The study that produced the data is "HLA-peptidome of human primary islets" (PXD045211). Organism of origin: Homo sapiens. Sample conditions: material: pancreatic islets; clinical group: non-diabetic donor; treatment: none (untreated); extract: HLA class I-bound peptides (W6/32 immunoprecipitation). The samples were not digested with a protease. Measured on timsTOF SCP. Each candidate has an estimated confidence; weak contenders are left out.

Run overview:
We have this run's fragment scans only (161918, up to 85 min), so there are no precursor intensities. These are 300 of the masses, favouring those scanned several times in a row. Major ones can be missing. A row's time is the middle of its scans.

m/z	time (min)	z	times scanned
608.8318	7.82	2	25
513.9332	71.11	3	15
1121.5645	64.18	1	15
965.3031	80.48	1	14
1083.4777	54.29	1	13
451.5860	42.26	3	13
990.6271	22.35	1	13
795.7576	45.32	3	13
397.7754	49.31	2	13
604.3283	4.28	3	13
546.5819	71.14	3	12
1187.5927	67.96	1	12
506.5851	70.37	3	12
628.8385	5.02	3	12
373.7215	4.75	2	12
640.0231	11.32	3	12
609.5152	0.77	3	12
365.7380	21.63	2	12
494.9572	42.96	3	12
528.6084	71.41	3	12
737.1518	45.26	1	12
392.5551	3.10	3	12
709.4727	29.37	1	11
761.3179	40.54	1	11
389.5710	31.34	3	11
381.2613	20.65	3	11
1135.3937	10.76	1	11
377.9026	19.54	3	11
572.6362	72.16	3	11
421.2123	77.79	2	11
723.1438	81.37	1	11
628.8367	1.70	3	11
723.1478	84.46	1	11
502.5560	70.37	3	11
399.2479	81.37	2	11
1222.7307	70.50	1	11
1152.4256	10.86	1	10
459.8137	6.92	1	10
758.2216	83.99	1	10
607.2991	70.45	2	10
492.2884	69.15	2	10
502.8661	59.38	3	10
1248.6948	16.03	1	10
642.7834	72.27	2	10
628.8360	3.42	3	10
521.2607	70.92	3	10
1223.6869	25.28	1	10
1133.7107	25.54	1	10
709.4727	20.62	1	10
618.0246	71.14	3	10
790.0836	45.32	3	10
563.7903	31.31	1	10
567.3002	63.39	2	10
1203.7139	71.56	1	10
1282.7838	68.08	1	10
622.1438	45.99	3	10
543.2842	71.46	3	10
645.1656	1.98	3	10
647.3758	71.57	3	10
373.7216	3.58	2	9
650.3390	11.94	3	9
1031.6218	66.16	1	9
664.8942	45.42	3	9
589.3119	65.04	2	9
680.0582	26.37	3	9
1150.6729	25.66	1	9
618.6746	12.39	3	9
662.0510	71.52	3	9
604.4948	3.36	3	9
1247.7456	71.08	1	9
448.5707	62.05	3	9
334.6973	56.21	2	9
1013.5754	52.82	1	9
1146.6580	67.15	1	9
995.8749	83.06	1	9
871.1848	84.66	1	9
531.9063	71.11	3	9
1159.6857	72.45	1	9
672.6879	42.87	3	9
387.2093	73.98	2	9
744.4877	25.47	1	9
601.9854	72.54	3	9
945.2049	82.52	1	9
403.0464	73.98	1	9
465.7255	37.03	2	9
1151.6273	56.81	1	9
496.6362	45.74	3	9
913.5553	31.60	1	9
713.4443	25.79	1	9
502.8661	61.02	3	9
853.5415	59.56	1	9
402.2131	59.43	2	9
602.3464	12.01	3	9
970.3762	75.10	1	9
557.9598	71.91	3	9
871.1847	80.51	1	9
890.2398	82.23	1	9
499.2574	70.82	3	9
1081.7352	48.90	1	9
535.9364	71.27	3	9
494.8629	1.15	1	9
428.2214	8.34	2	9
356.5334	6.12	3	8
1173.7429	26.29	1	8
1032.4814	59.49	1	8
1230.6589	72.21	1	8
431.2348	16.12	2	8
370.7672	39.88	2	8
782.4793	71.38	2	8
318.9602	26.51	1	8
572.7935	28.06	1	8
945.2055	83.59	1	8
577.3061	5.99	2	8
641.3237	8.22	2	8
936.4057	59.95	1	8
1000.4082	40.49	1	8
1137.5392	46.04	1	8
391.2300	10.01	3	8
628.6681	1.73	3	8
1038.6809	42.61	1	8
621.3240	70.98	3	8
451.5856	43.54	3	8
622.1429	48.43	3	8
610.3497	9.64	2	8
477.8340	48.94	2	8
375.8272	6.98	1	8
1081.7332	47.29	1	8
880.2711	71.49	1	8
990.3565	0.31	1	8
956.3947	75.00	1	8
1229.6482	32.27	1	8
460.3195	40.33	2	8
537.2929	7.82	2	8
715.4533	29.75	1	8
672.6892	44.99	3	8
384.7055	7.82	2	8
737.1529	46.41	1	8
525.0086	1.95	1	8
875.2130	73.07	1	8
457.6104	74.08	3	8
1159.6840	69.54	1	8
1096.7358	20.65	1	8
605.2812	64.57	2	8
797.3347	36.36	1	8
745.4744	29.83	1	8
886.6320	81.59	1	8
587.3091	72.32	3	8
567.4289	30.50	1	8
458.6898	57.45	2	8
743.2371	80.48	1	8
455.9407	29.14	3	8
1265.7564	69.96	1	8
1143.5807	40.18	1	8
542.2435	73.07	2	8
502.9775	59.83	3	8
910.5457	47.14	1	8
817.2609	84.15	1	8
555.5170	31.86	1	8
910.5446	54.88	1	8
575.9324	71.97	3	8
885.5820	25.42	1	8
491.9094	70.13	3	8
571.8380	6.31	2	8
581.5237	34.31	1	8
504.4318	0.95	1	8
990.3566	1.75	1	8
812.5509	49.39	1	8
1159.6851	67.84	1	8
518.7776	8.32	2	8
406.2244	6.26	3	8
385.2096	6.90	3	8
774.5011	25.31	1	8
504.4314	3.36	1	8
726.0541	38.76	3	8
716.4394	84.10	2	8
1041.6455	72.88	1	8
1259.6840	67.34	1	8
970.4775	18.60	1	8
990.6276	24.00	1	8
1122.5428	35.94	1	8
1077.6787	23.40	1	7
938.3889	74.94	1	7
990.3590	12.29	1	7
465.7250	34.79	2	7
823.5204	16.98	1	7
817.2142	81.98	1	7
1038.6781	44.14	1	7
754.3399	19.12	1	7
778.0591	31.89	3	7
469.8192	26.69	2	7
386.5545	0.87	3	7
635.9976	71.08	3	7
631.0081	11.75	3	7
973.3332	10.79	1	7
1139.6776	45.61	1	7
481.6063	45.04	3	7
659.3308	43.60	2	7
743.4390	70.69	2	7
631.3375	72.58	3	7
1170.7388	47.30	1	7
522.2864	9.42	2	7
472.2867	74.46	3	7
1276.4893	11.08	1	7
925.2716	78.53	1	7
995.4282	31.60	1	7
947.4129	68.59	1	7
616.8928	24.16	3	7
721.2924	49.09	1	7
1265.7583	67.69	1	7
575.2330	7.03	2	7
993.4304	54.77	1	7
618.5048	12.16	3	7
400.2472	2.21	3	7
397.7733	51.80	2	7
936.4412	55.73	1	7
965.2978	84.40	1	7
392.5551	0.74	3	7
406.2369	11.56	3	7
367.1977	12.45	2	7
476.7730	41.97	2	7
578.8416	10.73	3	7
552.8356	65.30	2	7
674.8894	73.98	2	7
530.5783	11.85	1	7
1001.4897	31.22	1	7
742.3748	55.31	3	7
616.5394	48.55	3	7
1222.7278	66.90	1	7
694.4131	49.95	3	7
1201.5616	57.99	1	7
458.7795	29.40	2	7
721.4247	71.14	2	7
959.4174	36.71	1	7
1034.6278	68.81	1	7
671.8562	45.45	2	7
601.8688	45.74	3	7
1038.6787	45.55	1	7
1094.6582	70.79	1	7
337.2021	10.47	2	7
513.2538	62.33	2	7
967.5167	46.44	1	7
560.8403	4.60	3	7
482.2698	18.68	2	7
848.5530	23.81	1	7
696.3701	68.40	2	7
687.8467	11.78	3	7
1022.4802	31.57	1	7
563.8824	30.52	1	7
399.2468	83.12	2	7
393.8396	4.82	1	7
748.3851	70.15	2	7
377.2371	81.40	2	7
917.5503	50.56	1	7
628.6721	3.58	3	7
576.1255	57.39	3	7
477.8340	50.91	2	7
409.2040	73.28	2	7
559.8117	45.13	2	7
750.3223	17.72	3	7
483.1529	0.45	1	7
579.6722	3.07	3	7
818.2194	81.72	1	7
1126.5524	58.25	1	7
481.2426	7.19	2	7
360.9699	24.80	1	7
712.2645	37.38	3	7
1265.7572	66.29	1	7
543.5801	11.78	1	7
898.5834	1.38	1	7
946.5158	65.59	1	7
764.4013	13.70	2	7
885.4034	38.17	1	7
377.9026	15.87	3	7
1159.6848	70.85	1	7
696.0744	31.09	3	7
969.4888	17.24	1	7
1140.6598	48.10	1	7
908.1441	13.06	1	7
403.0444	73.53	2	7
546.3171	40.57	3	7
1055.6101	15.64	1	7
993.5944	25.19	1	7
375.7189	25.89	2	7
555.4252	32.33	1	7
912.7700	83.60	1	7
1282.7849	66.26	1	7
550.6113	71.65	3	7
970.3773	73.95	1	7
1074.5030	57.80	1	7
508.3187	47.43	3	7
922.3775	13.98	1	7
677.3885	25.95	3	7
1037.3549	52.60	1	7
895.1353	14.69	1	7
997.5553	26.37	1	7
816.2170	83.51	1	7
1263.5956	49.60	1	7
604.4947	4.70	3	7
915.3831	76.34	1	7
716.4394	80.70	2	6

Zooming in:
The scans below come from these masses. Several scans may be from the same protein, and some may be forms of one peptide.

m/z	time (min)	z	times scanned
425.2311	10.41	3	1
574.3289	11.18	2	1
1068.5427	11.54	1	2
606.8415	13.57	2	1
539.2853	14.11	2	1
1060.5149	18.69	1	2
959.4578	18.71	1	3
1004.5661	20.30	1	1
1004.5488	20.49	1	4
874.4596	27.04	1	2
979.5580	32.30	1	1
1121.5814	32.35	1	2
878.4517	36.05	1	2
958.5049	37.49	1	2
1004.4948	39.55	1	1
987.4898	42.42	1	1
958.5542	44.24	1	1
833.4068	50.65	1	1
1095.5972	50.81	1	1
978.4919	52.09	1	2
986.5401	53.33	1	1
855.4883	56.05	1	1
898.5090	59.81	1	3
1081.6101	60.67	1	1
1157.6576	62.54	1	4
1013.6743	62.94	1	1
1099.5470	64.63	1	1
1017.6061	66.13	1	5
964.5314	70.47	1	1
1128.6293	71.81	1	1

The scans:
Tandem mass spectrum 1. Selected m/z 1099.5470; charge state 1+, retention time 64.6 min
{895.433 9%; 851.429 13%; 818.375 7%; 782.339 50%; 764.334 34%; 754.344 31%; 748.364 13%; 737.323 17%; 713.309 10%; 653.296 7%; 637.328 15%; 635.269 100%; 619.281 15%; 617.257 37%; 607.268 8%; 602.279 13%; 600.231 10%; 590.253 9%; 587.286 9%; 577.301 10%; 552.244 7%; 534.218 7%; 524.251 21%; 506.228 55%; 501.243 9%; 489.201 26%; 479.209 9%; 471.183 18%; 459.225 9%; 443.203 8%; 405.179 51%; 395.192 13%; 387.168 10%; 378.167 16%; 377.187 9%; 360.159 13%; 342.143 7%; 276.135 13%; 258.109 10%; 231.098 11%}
Sequences that fit:
- TEFQEFLSV	95%
Protein: Probable RNA-binding protein 19 (RBM19, Q9Y4C8)
Fragment ions: 231.098 b2, 258.109 internal-QE, 276.135 internal-FQ, 378.167 b3, 387.168 internal-EFQ-H2O, 405.179 internal-EFQ, 489.201 b4-NH3, 506.228 b4, 534.218 internal-EFQE, 552.244 internal-FQEF, 607.268 a5, 617.257 b5-H2O, 635.269 b5, 754.344 a6, 764.334 b6-H2O, 782.339 b6, 851.429 y7-H2O

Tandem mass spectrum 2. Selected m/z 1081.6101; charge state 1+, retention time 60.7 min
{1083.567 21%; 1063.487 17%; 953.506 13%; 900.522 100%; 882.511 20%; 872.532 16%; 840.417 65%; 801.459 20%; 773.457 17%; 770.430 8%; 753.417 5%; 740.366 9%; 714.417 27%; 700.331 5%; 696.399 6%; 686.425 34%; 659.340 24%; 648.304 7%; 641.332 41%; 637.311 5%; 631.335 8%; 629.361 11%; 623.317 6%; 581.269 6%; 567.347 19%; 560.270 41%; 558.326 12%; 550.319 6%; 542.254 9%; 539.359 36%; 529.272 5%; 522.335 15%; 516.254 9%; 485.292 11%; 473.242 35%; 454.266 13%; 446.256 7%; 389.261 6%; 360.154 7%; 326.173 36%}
Sequences that fit:
- KLPDIFSVY	99%
Protein: E3 ubiquitin-protein ligase TRIP12 (TRIP12, Q14669)
Fragment ions: 326.173 internal-LPD, 454.266 b4, 473.242 internal-PDIF, 539.359 a5, 550.319 b5-NH3, 560.270 internal-PDIFS, 567.347 b5, 659.340 internal-PDIFSV, 686.425 a6, 696.399 b6-H2O, 714.417 b6, 773.457 a7, 801.459 b7, 840.417 y7, 872.532 a8, 882.511 b8-H2O, 900.522 b8, 953.506 y8

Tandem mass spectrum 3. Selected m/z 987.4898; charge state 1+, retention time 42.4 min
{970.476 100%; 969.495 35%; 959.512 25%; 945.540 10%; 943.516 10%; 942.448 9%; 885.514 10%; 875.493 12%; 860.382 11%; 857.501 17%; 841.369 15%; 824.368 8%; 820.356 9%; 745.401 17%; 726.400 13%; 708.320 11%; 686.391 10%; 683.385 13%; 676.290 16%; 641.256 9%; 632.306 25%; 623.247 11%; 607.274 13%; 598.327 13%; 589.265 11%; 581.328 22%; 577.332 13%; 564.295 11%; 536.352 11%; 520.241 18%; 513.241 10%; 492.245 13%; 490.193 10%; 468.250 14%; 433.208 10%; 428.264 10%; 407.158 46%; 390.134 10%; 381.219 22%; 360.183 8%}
Sequences that fit:
- NEYLSSFK	99%
Protein: Chromodomain-helicase-DNA-binding protein 4 (CHD4, Q14839) (or a close relative)
Fragment ions: 381.219 y3, 407.158 b3, 468.250 y4, 492.245 a4, 520.241 b4, 564.295 y5-NH3, 581.328 y5, 589.265 b5-H2O, 607.274 b5, 676.290 b6-H2O, 726.400 y6-H2O, 824.368 b7-NH3, 841.369 b7, 969.495 prec-H2O, 970.476 prec-NH3

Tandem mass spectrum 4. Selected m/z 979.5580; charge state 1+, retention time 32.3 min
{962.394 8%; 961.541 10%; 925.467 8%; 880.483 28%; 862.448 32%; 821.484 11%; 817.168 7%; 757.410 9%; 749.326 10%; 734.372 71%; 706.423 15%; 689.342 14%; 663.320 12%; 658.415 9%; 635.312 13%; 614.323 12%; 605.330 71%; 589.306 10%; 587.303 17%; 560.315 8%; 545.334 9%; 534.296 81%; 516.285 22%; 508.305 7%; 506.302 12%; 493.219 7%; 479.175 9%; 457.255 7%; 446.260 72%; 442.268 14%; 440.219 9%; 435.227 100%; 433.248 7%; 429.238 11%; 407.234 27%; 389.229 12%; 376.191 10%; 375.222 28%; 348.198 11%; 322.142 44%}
Sequences that fit:
- SAYLVAEKV	99%
Protein: Heat shock protein HSP 90-beta (HSP90AB1, P08238) (or a close relative)
Fragment ions: 322.142 b3, 348.198 internal-AYL, 375.222 y3, 407.234 a4, 429.238 y4-NH3, 435.227 b4, 446.260 y4, 506.302 a5, 516.285 b5-H2O, 534.296 b5, 545.334 y5, 587.303 b6-H2O, 605.330 b6, 658.415 y6, 734.372 b7, 821.484 y7, 862.448 b8, 961.541 prec-H2O

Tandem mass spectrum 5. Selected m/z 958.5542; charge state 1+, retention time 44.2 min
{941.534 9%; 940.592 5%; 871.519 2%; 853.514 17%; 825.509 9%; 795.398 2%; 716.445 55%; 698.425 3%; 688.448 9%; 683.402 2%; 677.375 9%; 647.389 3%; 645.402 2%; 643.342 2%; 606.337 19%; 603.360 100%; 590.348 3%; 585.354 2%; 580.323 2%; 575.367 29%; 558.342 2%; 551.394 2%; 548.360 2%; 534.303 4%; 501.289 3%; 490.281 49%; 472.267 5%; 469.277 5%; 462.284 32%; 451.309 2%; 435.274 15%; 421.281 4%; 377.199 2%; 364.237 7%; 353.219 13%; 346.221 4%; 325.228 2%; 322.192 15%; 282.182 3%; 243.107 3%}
Sequences that fit:
- PAIAHLIHS	99%
Protein: Probable serine carboxypeptidase CPVL (CPVL, Q9H3G5)
Fragment ions: 243.107 y2, 282.182 b3, 322.192 internal-IAH, 325.228 a4, 353.219 b4, 364.237 internal-HLI, 435.274 internal-IAHL, 462.284 a5, 469.277 y4, 472.267 b5-H2O, 490.281 b5, 501.289 internal-HLIH, 575.367 a6, 585.354 b6-H2O, 603.360 b6, 606.337 y5, 677.375 y6, 688.448 a7, 716.445 b7, 825.509 a8, 853.514 b8, 941.534 prec-NH3

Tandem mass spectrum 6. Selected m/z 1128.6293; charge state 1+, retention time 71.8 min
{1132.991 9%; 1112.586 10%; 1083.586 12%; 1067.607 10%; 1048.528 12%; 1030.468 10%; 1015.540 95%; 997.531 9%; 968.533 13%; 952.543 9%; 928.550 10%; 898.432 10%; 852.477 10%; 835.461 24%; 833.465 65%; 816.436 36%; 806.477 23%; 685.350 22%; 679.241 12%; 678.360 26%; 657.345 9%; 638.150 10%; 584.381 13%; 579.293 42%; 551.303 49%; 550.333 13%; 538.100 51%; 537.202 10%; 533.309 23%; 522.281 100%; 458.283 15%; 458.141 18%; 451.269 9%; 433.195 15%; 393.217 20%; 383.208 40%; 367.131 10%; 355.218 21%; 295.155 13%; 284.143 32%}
Sequences that fit:
- (pyro)-QALPWVRYI	99%
Protein: AP-1 complex subunit mu-2 (AP1M2, Q9Y6Q5) (or a close relative)
Fragment ions: 383.208 internal-PWV, 393.217 b4, 451.269 y3, 533.309 y4-NH3, 550.333 y4, 551.303 a5, 579.293 b5, 678.360 b6, 816.436 b7-H2O, 833.465 y6, 997.531 b8

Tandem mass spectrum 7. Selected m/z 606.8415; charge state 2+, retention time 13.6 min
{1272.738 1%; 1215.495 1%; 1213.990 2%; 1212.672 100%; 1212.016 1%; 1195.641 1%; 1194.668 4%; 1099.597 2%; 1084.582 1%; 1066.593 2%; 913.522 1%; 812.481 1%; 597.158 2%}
Sequences that fit:
- LGETTGHRTLK	90%
Protein: Ubiquinone biosynthesis protein COQ4 homolog, mitochondrial (COQ4, Q9Y3A0)
Fragment ions: 812.481 y7, 913.522 y8, 1066.593 b10, 1099.597 y10, 1212.672 prec

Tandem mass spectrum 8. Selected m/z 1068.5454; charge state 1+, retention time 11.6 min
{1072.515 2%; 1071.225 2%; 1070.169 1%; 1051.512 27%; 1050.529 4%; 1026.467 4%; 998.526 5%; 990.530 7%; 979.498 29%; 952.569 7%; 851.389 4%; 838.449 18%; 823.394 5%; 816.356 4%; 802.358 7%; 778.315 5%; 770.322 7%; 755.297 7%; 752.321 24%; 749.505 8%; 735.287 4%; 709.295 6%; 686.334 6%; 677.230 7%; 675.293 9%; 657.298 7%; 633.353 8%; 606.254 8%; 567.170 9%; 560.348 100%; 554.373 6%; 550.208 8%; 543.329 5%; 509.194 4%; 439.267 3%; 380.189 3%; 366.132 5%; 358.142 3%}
Sequences that fit:
- TEYDSRVKA	99%
Protein: 26S proteasome regulatory subunit 6A (PSMC3, P17980)
Fragment ions: 366.132 internal-YDS, 509.194 b4, 543.329 y5-NH3, 560.348 y5, 735.287 b6-NH3, 752.321 b6, 823.394 a7, 838.449 y7, 851.389 b7, 979.498 b8, 1050.529 prec-H2O, 1051.512 prec-NH3

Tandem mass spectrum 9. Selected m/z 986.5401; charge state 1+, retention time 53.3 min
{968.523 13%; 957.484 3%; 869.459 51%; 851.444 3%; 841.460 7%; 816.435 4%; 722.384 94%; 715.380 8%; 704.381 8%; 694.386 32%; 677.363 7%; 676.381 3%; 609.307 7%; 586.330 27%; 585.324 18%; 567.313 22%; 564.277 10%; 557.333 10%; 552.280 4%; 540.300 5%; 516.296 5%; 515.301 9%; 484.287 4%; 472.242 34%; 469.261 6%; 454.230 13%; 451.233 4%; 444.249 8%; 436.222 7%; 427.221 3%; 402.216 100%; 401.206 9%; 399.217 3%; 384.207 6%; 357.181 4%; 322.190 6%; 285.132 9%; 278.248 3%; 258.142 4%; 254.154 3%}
Sequences that fit:
- GLTEALHFV	99%
Protein: Major centromere autoantigen B (CENPB, P07199)
Fragment ions: 285.132 internal-HF, 322.190 internal-ALH, 384.207 y3-H2O, 401.206 b4, 402.216 y3, 444.249 a5, 451.233 internal-EALH, 454.230 b5-H2O, 469.261 internal-ALHF, 472.242 b5, 515.301 y4, 516.296 y4 isotope, 557.333 a6, 567.313 b6-H2O, 585.324 b6, 586.330 y5, 694.386 a7, 704.381 b7-H2O, 715.380 y6, 722.384 b7, 816.435 y7, 841.460 a8, 851.444 b8-H2O, 869.459 b8, 968.523 prec-H2O

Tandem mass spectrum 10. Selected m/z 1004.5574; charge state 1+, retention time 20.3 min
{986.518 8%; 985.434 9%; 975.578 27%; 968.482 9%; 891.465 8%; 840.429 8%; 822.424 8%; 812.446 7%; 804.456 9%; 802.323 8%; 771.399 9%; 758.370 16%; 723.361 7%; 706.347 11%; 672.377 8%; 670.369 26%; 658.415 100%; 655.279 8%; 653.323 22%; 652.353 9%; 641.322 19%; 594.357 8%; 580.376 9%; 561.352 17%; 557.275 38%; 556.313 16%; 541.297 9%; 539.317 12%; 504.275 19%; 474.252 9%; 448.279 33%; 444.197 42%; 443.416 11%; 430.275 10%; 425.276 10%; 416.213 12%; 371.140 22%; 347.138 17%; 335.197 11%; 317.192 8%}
Sequences that fit:
- TNMPIITSK	99%
Protein: tRNA-splicing endonuclease subunit Sen2 (TSEN2, Q8NCE0)
Fragment ions: 335.197 y3, 347.138 b3, 425.276 internal-PIIT, 430.275 y4-H2O, 444.197 b4, 448.279 y4, 557.275 b5, 561.352 y5, 652.353 b6-H2O, 653.323 b6-NH3, 658.415 y6, 670.369 b6, 771.399 b7, 840.429 b8-H2O, 986.518 prec-H2O

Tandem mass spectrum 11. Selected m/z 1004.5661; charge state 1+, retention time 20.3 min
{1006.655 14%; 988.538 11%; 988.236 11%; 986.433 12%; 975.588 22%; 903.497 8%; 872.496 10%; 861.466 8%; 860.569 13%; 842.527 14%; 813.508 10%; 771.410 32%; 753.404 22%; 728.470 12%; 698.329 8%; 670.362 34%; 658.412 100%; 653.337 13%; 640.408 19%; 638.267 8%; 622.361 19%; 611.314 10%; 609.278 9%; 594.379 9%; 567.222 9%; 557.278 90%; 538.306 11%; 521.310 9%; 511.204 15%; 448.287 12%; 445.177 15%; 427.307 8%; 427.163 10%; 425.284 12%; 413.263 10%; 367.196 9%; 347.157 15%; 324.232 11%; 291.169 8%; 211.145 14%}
Same precursor as scan 10 and at about the same time. Shared peaks include that scan's b5, b6, b7 and y6.
Sequences that fit:
- TNMPIITSK	85%
- another sequence or form	15%
Protein: tRNA-splicing endonuclease subunit Sen2 (TSEN2, Q8NCE0)
Fragment ions: 211.145 internal-PI, 324.232 internal-PII, 425.284 internal-PIIT, 427.163 b4-NH3, 557.278 b5, 640.408 y6-H2O, 653.337 b6-NH3, 658.412 y6, 670.362 b6, 753.404 b7-H2O, 771.410 b7, 903.497 y8

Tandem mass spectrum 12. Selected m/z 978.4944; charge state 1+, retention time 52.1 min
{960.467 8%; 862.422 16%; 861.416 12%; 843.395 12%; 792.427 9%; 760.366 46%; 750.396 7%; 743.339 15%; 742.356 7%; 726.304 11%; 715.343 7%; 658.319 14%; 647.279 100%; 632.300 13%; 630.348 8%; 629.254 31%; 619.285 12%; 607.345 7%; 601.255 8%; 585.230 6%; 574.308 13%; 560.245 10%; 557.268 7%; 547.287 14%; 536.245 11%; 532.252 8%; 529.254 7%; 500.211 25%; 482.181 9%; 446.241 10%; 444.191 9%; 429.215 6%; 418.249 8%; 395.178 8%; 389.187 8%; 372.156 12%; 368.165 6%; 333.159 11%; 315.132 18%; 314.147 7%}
Sequences that fit:
- DAQGQFLTV	99%
Protein: Serine-protein kinase ATM (ATM, Q13315)
Fragment ions: 314.147 internal-QGQ, 315.132 b3, 333.159 internal-GQF, 372.156 b4, 446.241 internal-GQFL, 500.211 b5, 607.345 y5, 619.285 a6, 647.279 b6, 742.356 b7-H2O, 743.339 b7-NH3, 760.366 b7, 792.427 y7, 843.395 b8-H2O, 861.416 b8, 960.467 prec-H2O

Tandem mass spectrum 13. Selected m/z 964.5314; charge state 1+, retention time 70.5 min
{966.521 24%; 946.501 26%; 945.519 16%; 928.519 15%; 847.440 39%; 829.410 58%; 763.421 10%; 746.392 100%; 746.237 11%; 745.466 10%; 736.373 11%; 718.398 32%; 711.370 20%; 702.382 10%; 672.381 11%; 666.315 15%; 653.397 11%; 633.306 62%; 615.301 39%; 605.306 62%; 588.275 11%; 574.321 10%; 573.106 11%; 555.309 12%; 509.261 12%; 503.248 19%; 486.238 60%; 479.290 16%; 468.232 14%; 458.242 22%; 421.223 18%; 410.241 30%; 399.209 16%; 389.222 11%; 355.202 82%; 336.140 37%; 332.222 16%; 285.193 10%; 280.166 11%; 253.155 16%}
Sequences that fit:
- SPIGMFLTV	75%
- PKEMFITV	25%
Another sequence also explains some of the peaks.
Protein: Triacylglycerol hydrolase DDHD2 (DDHD2, O94830), if the peptide is right
Fragment ions (top candidate): 332.222 y3, 336.140 internal-GMF, 355.202 b4, 399.209 internal-PIGM, 458.242 a5, 468.232 b5-H2O, 479.290 y4, 486.238 b5, 605.306 a6, 615.301 b6-H2O, 633.306 b6, 718.398 a7, 746.392 b7, 847.440 b8, 946.501 prec-H2O

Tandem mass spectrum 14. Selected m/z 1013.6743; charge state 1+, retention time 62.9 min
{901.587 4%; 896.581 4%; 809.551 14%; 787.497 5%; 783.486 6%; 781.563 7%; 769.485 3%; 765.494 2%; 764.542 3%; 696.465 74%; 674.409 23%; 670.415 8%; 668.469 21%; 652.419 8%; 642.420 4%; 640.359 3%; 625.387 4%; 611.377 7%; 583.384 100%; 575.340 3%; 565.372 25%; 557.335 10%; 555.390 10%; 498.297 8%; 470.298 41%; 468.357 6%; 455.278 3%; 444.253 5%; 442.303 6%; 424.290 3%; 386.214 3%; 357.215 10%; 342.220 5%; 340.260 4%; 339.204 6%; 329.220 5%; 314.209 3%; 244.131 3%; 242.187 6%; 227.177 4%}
Sequences that fit:
- ILLKDILSV	99%
Protein: Serine-protein kinase ATM (ATM, Q13315)
Fragment ions: 227.177 b2, 242.187 internal-LK, 244.131 internal-KD, 314.209 internal-ILS, 340.260 b3, 357.215 internal-LKD, 468.357 b4, 470.298 internal-LLKD, 555.390 a5, 565.372 b5-H2O, 583.384 b5, 668.469 a6, 674.409 y6, 696.465 b6, 769.485 y7-H2O, 781.563 a7, 787.497 y7, 809.551 b7, 896.581 b8

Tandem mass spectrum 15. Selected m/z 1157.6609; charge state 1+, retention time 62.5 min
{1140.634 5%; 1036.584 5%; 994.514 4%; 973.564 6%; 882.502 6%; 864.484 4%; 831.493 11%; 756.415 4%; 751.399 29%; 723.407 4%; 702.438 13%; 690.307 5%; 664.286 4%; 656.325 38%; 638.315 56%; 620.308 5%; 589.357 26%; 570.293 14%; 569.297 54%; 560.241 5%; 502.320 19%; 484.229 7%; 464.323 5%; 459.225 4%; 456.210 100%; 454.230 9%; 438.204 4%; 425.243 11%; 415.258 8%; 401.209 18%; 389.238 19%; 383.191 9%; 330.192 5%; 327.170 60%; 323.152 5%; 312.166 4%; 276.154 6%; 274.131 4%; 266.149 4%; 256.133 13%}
Sequences that fit:
- (ac)-AAAAELSLLEK	99%
Protein: Eukaryotic translation elongation factor 1 epsilon-1 (EEF1E1, O43324)
Fragment ions: 256.133 b3, 276.154 y2, 327.170 b4, 389.238 y3, 401.209 internal-AELS, 438.204 b5-H2O, 456.210 b5, 502.320 y4, 569.297 b6, 570.293 b6 isotope, 589.357 y5, 638.315 b7-H2O, 656.325 b7, 702.438 y6, 751.399 b8-H2O, 831.493 y7, 864.484 b9-H2O, 882.502 b9, 973.564 y9, 1140.634 prec-NH3

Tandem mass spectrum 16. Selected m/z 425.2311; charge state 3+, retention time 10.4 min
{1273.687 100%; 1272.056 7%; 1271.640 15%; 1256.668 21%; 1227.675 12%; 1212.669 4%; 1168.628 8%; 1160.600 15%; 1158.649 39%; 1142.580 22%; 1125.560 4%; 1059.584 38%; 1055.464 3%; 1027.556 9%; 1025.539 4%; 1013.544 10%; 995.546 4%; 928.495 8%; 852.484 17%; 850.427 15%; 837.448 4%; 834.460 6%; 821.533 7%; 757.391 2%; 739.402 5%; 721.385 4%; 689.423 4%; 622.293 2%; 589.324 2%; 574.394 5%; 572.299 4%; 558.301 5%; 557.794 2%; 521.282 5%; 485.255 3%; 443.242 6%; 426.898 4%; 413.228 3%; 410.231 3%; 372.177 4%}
Sequences that fit:
- DVKREEKAGEL	85%
- another sequence or form	15%
Protein: Inter-alpha-trypsin inhibitor heavy chain H2 (ITIH2, P19823)
Fragment ions: 443.242 b7++, 521.282 y9-H2O++, 757.391 b6, 995.546 b9-H2O, 1013.544 b9, 1059.584 y9, 1125.560 b10-NH3, 1142.580 b10, 1158.649 y10, 1273.687 prec

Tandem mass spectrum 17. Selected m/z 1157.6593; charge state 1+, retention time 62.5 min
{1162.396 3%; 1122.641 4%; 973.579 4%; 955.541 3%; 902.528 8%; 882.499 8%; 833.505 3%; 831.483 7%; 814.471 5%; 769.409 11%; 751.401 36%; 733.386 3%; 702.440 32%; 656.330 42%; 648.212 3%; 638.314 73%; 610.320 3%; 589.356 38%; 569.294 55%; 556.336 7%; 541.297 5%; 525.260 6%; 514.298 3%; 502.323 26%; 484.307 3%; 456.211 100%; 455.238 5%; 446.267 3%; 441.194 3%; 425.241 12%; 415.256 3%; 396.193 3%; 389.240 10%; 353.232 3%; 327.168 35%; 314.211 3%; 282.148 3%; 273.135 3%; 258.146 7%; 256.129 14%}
Same precursor as scan 15 and at about the same time. Recurring here: scan 15's b6, b7, b9, y3, y4, y5, y6 and y7.
Sequences that fit:
- (ac)-AAAAELSLLEK	99%
Protein: Eukaryotic translation elongation factor 1 epsilon-1 (EEF1E1, O43324)
Fragment ions: 256.129 b3, 258.146 y2-H2O, 314.211 internal-LSL, 327.168 b4, 389.240 y3, 456.211 b5, 484.307 y4-H2O, 502.323 y4, 541.297 a6, 569.294 b6, 589.356 y5, 638.314 b7-H2O, 656.330 b7, 702.440 y6, 751.401 b8-H2O, 769.409 b8, 831.483 y7, 882.499 b9, 902.528 y8, 955.541 y9-H2O

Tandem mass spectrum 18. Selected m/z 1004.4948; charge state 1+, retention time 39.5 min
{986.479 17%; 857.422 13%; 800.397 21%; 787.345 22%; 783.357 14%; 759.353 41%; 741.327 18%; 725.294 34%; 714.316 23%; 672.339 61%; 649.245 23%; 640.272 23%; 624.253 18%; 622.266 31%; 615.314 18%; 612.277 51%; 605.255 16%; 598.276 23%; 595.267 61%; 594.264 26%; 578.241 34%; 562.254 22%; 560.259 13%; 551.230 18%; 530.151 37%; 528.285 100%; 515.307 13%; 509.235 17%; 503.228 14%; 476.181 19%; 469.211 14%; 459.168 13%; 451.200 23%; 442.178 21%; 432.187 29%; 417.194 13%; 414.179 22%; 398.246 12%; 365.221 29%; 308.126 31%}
Sequences that fit:
- FGQGSYFAK	99%
Protein: Protein mono-ADP-ribosyltransferase TIPARP (TIPARP, Q7Z3E1)
Fragment ions: 308.126 internal-GSY, 365.221 y3, 469.211 internal-SYFA, 528.285 y4, 612.277 a6, 615.314 y5, 622.266 b6-H2O, 640.272 b6, 672.339 y6, 759.353 a7, 787.345 b7, 800.397 y7, 857.422 y8, 986.479 prec-H2O

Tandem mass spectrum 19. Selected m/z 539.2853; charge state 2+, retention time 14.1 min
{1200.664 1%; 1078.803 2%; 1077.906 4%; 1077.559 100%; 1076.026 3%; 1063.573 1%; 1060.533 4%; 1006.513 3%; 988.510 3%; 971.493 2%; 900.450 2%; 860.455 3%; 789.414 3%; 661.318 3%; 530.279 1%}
Sequences that fit:
- MERIMKAQA	90%
Protein: Heat shock protein HSP 90-beta (HSP90AB1, P08238) (or a close relative)
Fragment ions: 530.279 b4, 661.318 b5, 789.414 b6, 860.455 b7, 971.493 b8-NH3, 988.510 b8, 1077.559 prec

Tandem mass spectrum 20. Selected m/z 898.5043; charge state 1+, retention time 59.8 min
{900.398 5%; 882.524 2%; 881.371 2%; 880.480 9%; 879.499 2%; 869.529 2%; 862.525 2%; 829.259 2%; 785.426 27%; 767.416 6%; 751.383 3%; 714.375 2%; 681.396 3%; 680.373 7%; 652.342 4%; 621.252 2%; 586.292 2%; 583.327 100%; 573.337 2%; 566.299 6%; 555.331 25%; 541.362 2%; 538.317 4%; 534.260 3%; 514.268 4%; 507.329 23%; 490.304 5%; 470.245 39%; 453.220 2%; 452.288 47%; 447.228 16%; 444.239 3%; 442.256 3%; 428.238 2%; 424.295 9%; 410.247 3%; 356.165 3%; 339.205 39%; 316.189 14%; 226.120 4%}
Sequences that fit:
- IPQIMPSI	99%
Protein: Mothers against decapentaplegic homolog 5 (SMAD5, Q99717)
Fragment ions: 226.120 internal-PQ, 316.189 y3, 339.205 b3, 424.295 a4, 447.228 y4, 452.288 b4, 470.245 internal-PQIM, 555.331 a5, 566.299 b5-NH3, 583.327 b5, 680.373 b6, 767.416 b7, 785.426 y7

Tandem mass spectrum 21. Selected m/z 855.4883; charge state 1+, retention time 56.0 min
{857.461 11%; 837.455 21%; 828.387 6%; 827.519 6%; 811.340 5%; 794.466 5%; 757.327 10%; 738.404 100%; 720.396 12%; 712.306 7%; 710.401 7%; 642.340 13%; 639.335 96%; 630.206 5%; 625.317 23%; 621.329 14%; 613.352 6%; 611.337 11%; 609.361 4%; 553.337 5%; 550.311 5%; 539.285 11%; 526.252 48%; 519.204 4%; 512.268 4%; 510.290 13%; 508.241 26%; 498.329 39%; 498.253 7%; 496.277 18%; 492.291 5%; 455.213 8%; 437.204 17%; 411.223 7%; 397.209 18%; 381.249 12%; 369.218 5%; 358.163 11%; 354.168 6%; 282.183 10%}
Sequences that fit:
- EIDPALVV	98%
Protein: Nck-associated protein 1 (NCKAP1, Q9Y2A7)
Fragment ions: 282.183 internal-PAL, 358.163 b3, 381.249 internal-PALV, 397.209 internal-IDPA, 437.204 b4-H2O, 455.213 b4, 498.253 a5, 498.329 y5, 508.241 b5-H2O, 526.252 b5, 611.337 a6, 613.352 y6, 621.329 b6-H2O, 639.335 b6, 710.401 a7, 720.396 b7-H2O, 738.404 b7

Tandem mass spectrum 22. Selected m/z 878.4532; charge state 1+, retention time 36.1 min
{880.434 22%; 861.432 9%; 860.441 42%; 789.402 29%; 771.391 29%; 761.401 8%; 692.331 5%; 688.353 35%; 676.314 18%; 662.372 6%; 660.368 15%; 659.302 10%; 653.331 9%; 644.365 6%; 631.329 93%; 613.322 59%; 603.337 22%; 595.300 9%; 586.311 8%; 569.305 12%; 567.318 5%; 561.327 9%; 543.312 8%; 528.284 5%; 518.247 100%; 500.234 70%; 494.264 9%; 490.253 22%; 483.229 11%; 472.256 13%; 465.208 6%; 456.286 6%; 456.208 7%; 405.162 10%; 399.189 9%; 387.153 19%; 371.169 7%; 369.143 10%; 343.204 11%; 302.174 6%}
Sequences that fit:
- SETSLIGTA	99%
Protein: Squalene monooxygenase (SQLE, Q14534)
Fragment ions: 302.174 internal-TSL, 343.204 y4-H2O, 387.153 b4-H2O, 405.162 b4, 456.286 y5-H2O, 490.253 a5, 500.234 b5-H2O, 518.247 b5, 543.312 y6-H2O, 561.327 y6, 603.337 a6, 613.322 b6-H2O, 631.329 b6, 644.365 y7-H2O, 662.372 y7, 688.353 b7, 761.401 a8, 771.391 b8-H2O, 789.402 b8, 860.441 prec-H2O, 861.432 prec-NH3

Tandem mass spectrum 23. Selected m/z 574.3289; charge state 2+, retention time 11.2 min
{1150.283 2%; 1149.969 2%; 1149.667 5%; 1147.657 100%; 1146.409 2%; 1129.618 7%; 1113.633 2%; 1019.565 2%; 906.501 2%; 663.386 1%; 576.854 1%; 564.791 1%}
Sequences that fit:
- KLQDGSIKMK	90%
Protein: Protein-L-isoaspartate(D-aspartate) O-methyltransferase (PCMT1, P22061)
Fragment ions: 663.386 y6, 906.501 y8, 1019.565 y9, 1147.657 prec

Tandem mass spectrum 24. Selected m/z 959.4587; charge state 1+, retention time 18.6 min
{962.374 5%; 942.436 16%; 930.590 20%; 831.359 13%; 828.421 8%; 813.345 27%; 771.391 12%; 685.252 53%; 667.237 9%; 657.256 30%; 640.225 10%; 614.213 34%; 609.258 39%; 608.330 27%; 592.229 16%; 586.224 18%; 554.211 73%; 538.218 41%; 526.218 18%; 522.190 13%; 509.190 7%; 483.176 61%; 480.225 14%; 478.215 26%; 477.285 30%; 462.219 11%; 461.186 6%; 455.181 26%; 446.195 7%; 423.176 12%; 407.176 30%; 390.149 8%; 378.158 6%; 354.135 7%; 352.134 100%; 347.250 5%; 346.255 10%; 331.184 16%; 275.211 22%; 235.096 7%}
Sequences that fit:
- MGYMMAKK	99%
Protein: Heat shock protein HSP 90-beta (HSP90AB1, P08238) (or a close relative)
Fragment ions: 275.211 y2, 331.184 internal-MAK, 346.255 y3, 352.134 b3, 455.181 a4, 462.219 internal-MMAK, 477.285 y4, 483.176 b4, 586.224 a5, 608.330 y5, 614.213 b5, 657.256 a6, 667.237 b6-H2O, 685.252 b6, 771.391 y6, 813.345 b7, 828.421 y7, 942.436 prec-NH3

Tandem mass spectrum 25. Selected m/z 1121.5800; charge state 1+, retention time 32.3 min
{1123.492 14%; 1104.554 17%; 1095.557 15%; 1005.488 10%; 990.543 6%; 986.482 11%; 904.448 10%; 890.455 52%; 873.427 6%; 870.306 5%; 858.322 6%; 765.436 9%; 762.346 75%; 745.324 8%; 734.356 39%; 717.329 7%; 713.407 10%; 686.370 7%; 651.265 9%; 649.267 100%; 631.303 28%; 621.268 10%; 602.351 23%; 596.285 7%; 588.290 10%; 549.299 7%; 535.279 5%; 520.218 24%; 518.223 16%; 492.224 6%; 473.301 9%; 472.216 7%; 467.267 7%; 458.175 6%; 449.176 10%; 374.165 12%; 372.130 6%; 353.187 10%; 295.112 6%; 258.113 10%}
Sequences that fit:
- MPYQEIKNV	95%
Protein: Protein diaphanous homolog 1 (DIAPH1, O60610)
Fragment ions: 258.113 internal-QE, 473.301 y4, 492.224 a4, 518.223 internal-PYQE, 520.218 b4, 602.351 y5, 621.268 a5, 631.303 internal-PYQEI, 649.267 b5, 713.407 y6-NH3, 734.356 a6, 745.324 b6-NH3, 762.346 b6, 873.427 b7-NH3, 890.455 b7, 986.482 b8-H2O, 990.543 y8, 1104.554 prec-NH3

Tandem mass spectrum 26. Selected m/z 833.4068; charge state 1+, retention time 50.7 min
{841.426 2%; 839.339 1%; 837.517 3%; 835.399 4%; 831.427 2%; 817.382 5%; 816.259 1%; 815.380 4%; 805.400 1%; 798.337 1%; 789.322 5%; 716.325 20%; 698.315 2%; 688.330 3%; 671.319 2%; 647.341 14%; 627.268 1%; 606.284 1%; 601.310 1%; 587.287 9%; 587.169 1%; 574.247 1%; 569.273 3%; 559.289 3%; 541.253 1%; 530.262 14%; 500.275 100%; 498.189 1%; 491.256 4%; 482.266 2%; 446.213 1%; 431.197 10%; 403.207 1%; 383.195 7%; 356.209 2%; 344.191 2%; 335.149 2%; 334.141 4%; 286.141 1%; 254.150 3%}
Sequences that fit:
- DAFPVGEV	99%
Protein: DNA topoisomerase 3-beta-1 (TOP3B, O95985)
Fragment ions: 254.150 internal-PVG, 286.141 y3-H2O, 334.141 b3, 335.149 b3 isotope, 383.195 internal-PVGE, 431.197 b4, 482.266 y5-H2O, 500.275 y5, 530.262 b5, 559.289 a6, 569.273 b6-H2O, 587.287 b6, 647.341 y6, 688.330 a7, 698.315 b7-H2O, 716.325 b7, 815.380 prec-H2O

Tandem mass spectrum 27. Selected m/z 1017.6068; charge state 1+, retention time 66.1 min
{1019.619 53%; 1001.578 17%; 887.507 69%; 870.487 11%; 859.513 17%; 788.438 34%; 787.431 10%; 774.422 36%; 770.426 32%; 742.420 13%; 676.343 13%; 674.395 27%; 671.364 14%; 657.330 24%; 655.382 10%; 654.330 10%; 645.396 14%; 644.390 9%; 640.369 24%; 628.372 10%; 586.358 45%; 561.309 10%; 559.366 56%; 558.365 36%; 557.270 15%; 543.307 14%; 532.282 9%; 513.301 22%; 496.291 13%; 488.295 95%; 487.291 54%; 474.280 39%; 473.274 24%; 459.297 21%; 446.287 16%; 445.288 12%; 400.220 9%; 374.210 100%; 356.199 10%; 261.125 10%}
Sequences that fit:
- LPYLVSNVI	99%
Protein: 26S proteasome regulatory subunit 6A (PSMC3, P17980)
Fragment ions: 374.210 b3, 400.220 internal-VSNV, 459.297 a4, 473.274 internal-PYLV, 487.291 b4, 513.301 y5-H2O, 558.365 a5, 586.358 b5, 644.390 y6, 655.382 b6-H2O, 787.431 b7

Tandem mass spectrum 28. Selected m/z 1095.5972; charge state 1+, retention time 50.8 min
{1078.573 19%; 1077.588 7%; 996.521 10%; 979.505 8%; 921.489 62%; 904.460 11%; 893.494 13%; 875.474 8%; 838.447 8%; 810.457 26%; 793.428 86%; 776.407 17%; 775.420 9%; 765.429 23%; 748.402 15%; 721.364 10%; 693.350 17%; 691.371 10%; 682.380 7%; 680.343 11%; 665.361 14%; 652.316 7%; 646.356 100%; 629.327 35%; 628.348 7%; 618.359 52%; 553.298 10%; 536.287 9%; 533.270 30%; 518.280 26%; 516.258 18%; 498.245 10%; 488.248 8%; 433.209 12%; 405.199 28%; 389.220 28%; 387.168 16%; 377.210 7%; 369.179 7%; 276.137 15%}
Sequences that fit:
- KEFQLFQGV	99%
Protein: tRNA (cytidine(32)/guanosine(34)-2'-O)-methyltransferase (FTSJ1, Q9UET6)
Fragment ions: 276.137 internal-FQ, 377.210 a3, 389.220 internal-FQL, 433.209 y4-NH3, 516.258 b4-NH3, 533.270 b4, 536.287 internal-FQLF, 618.359 a5, 628.348 b5-H2O, 629.327 b5-NH3, 646.356 b5, 691.371 y6, 765.429 a6, 775.420 b6-H2O, 776.407 b6-NH3, 793.428 b6, 838.447 y7, 893.494 a7, 904.460 b7-NH3, 921.489 b7, 1077.588 prec-H2O, 1078.573 prec-NH3

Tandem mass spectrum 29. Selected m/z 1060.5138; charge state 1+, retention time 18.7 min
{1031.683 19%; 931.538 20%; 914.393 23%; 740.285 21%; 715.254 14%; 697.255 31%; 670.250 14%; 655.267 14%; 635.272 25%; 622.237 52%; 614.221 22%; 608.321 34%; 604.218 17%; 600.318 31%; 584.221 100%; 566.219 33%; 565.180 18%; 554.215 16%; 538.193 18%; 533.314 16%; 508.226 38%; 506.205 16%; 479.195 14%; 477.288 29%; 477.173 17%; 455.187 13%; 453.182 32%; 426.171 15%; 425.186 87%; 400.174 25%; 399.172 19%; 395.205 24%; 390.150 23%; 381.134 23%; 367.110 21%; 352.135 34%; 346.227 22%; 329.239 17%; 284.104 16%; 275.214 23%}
Compared with scan 24, the neutral mass is about 101.06 Da heavier. Recurring here: that scan's y2, y4 and y5. Moved by the same mass: scan 24's b3 to 453.182 (b4 here), b4 to 584.221 (b5 here), b5 to 715.254 (b6 here), b7 to 914.393 (b8 here).
Sequences that fit:
- TMGYMMAKK	99%
Protein: Heat shock protein HSP 90-beta (HSP90AB1, P08238) (or a close relative)
Fragment ions: 275.214 y2, 352.135 internal-MGY, 425.186 a4, 453.182 b4, 477.288 y4, 566.219 b5-H2O, 584.221 b5, 608.321 y5, 697.255 b6-H2O, 715.254 b6, 914.393 b8

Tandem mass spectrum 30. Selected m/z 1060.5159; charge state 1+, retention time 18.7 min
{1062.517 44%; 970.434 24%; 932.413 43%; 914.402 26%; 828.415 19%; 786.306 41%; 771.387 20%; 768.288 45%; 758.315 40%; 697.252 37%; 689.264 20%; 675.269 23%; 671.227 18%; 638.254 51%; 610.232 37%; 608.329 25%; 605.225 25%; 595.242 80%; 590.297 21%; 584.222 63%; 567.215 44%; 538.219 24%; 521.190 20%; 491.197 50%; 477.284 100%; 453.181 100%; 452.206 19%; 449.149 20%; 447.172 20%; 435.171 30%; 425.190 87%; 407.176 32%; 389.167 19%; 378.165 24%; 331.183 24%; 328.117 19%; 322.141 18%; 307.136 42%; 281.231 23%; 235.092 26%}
Same precursor as scan 29 and at about the same time. The peaks in common include scan 29's b4, b5, b8, y4 and y5.
Sequences that fit:
- TMGYMMAKK	99%
Protein: Heat shock protein HSP 90-beta (HSP90AB1, P08238) (or a close relative)
Fragment ions: 331.183 internal-MAK, 425.190 a4, 435.171 b4-H2O, 453.181 b4, 477.284 y4, 584.222 b5, 608.329 y5, 697.252 b6-H2O, 758.315 a7, 768.288 b7-H2O, 771.387 y6, 786.306 b7, 828.415 y7, 914.402 b8

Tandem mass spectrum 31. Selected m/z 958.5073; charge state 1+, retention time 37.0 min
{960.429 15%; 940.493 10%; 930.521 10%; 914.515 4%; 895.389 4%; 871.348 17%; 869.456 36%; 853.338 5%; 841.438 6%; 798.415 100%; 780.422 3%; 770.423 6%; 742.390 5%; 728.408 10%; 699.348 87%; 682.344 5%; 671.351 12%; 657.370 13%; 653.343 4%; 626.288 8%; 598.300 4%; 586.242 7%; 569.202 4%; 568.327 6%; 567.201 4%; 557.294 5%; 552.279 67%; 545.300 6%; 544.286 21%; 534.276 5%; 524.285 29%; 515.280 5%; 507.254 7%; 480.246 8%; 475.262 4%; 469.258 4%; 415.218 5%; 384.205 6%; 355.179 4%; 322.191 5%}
Sequences that fit:
- TEALHFVAA	99%
Protein: Major centromere autoantigen B (CENPB, P07199)
Fragment ions: 322.191 internal-ALH, 384.205 internal-HFV, 415.218 b4, 469.258 internal-ALHF, 524.285 a5, 534.276 b5-H2O, 544.286 y5, 552.279 b5, 657.370 y6, 671.351 a6, 699.348 b6, 728.408 y7, 770.423 a7, 798.415 b7, 869.456 b8, 940.493 prec-H2O

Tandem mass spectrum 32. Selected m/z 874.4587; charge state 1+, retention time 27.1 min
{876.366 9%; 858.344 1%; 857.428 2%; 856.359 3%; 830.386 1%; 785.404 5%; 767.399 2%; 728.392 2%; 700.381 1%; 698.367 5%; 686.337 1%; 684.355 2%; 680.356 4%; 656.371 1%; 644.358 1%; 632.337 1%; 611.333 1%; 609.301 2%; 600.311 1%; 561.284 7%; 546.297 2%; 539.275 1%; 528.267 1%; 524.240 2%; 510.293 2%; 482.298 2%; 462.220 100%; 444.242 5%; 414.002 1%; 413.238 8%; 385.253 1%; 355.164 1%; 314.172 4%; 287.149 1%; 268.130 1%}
Sequences that fit:
- IEAVPTSSA	99%
Protein: Sterol carrier protein 2 (SCP2, P22307)
Fragment ions: 314.172 b3, 413.238 b4, 462.220 y5, 482.298 a5, 510.293 b5, 561.284 y6, 611.333 b6, 632.337 y7, 680.356 b7-H2O, 698.367 b7, 767.399 b8-H2O, 785.404 b8, 857.428 prec-NH3

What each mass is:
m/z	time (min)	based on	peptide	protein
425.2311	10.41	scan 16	DVKREEKAGEL	ITIH2
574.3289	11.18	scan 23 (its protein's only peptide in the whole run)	KLQDGSIKMK	PCMT1 (rests on one peptide)
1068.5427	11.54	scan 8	TEYDSRVKA	PSMC3
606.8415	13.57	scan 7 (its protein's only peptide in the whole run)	LGETTGHRTLK	COQ4 (rests on one peptide)
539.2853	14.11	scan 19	MERIMKAQA	HSP90AB1 (or a close relative)
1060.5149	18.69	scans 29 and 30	TMGYMMAKK	HSP90AB1 (or a close relative)
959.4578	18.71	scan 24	MGYMMAKK	HSP90AB1 (or a close relative)
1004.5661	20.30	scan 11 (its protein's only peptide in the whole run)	TNMPIITSK	TSEN2 (rests on one peptide)
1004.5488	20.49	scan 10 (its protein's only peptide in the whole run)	TNMPIITSK	TSEN2 (rests on one peptide)
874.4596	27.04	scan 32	IEAVPTSSA	SCP2
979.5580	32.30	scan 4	SAYLVAEKV	HSP90AB1 (or a close relative)
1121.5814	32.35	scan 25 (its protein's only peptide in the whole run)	MPYQEIKNV	DIAPH1 (rests on one peptide)
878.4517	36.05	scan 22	SETSLIGTA	SQLE
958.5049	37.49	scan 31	TEALHFVAA	CENPB
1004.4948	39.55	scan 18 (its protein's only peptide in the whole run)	FGQGSYFAK	TIPARP (rests on one peptide)
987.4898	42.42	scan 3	NEYLSSFK	CHD4 (or a close relative)
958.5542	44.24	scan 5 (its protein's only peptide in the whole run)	PAIAHLIHS	CPVL (rests on one peptide)
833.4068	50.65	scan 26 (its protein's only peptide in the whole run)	DAFPVGEV	TOP3B (rests on one peptide)
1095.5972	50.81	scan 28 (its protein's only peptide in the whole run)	KEFQLFQGV	FTSJ1 (rests on one peptide)
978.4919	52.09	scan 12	DAQGQFLTV	ATM
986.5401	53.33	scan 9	GLTEALHFV	CENPB
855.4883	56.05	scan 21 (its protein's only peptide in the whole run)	EIDPALVV	NCKAP1 (rests on one peptide)
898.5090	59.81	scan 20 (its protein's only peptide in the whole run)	IPQIMPSI	SMAD5 (rests on one peptide)
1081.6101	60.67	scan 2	KLPDIFSVY	TRIP12
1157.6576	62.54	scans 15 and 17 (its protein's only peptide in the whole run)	(ac)-AAAAELSLLEK	EEF1E1 (rests on one peptide)
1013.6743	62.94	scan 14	ILLKDILSV	ATM
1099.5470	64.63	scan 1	TEFQEFLSV	RBM19
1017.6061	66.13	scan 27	LPYLVSNVI	PSMC3
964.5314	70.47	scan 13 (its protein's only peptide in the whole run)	SPIGMFLTV (uncertain)	DDHD2, if the peptide is right (rests on one peptide)
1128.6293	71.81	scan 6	(pyro)-QALPWVRYI	AP1M2 (or a close relative)

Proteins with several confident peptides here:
- Scans 4, 19, 24, 29 and 30: 4 peptides of Heat shock protein HSP 90-beta (HSP90AB1, P08238). These scans cover residues 135-143, 602-610 and 616-624 of its 724 residues. Each could also come from a close relative.
- Scans 8 and 27: 2 peptides of 26S proteasome regulatory subunit 6A (PSMC3, P17980). These scans cover residues 86-94 and 166-174 of its 439 residues.
- Scans 9 and 31: 2 peptides of Major centromere autoantigen B (CENPB, P07199). These scans cover residues 360-370 of its 599 residues.
- Scans 12 and 14: 2 peptides of Serine-protein kinase ATM (ATM, Q13315). These scans cover residues 144-152 and 1013-1021 of its 3056 residues.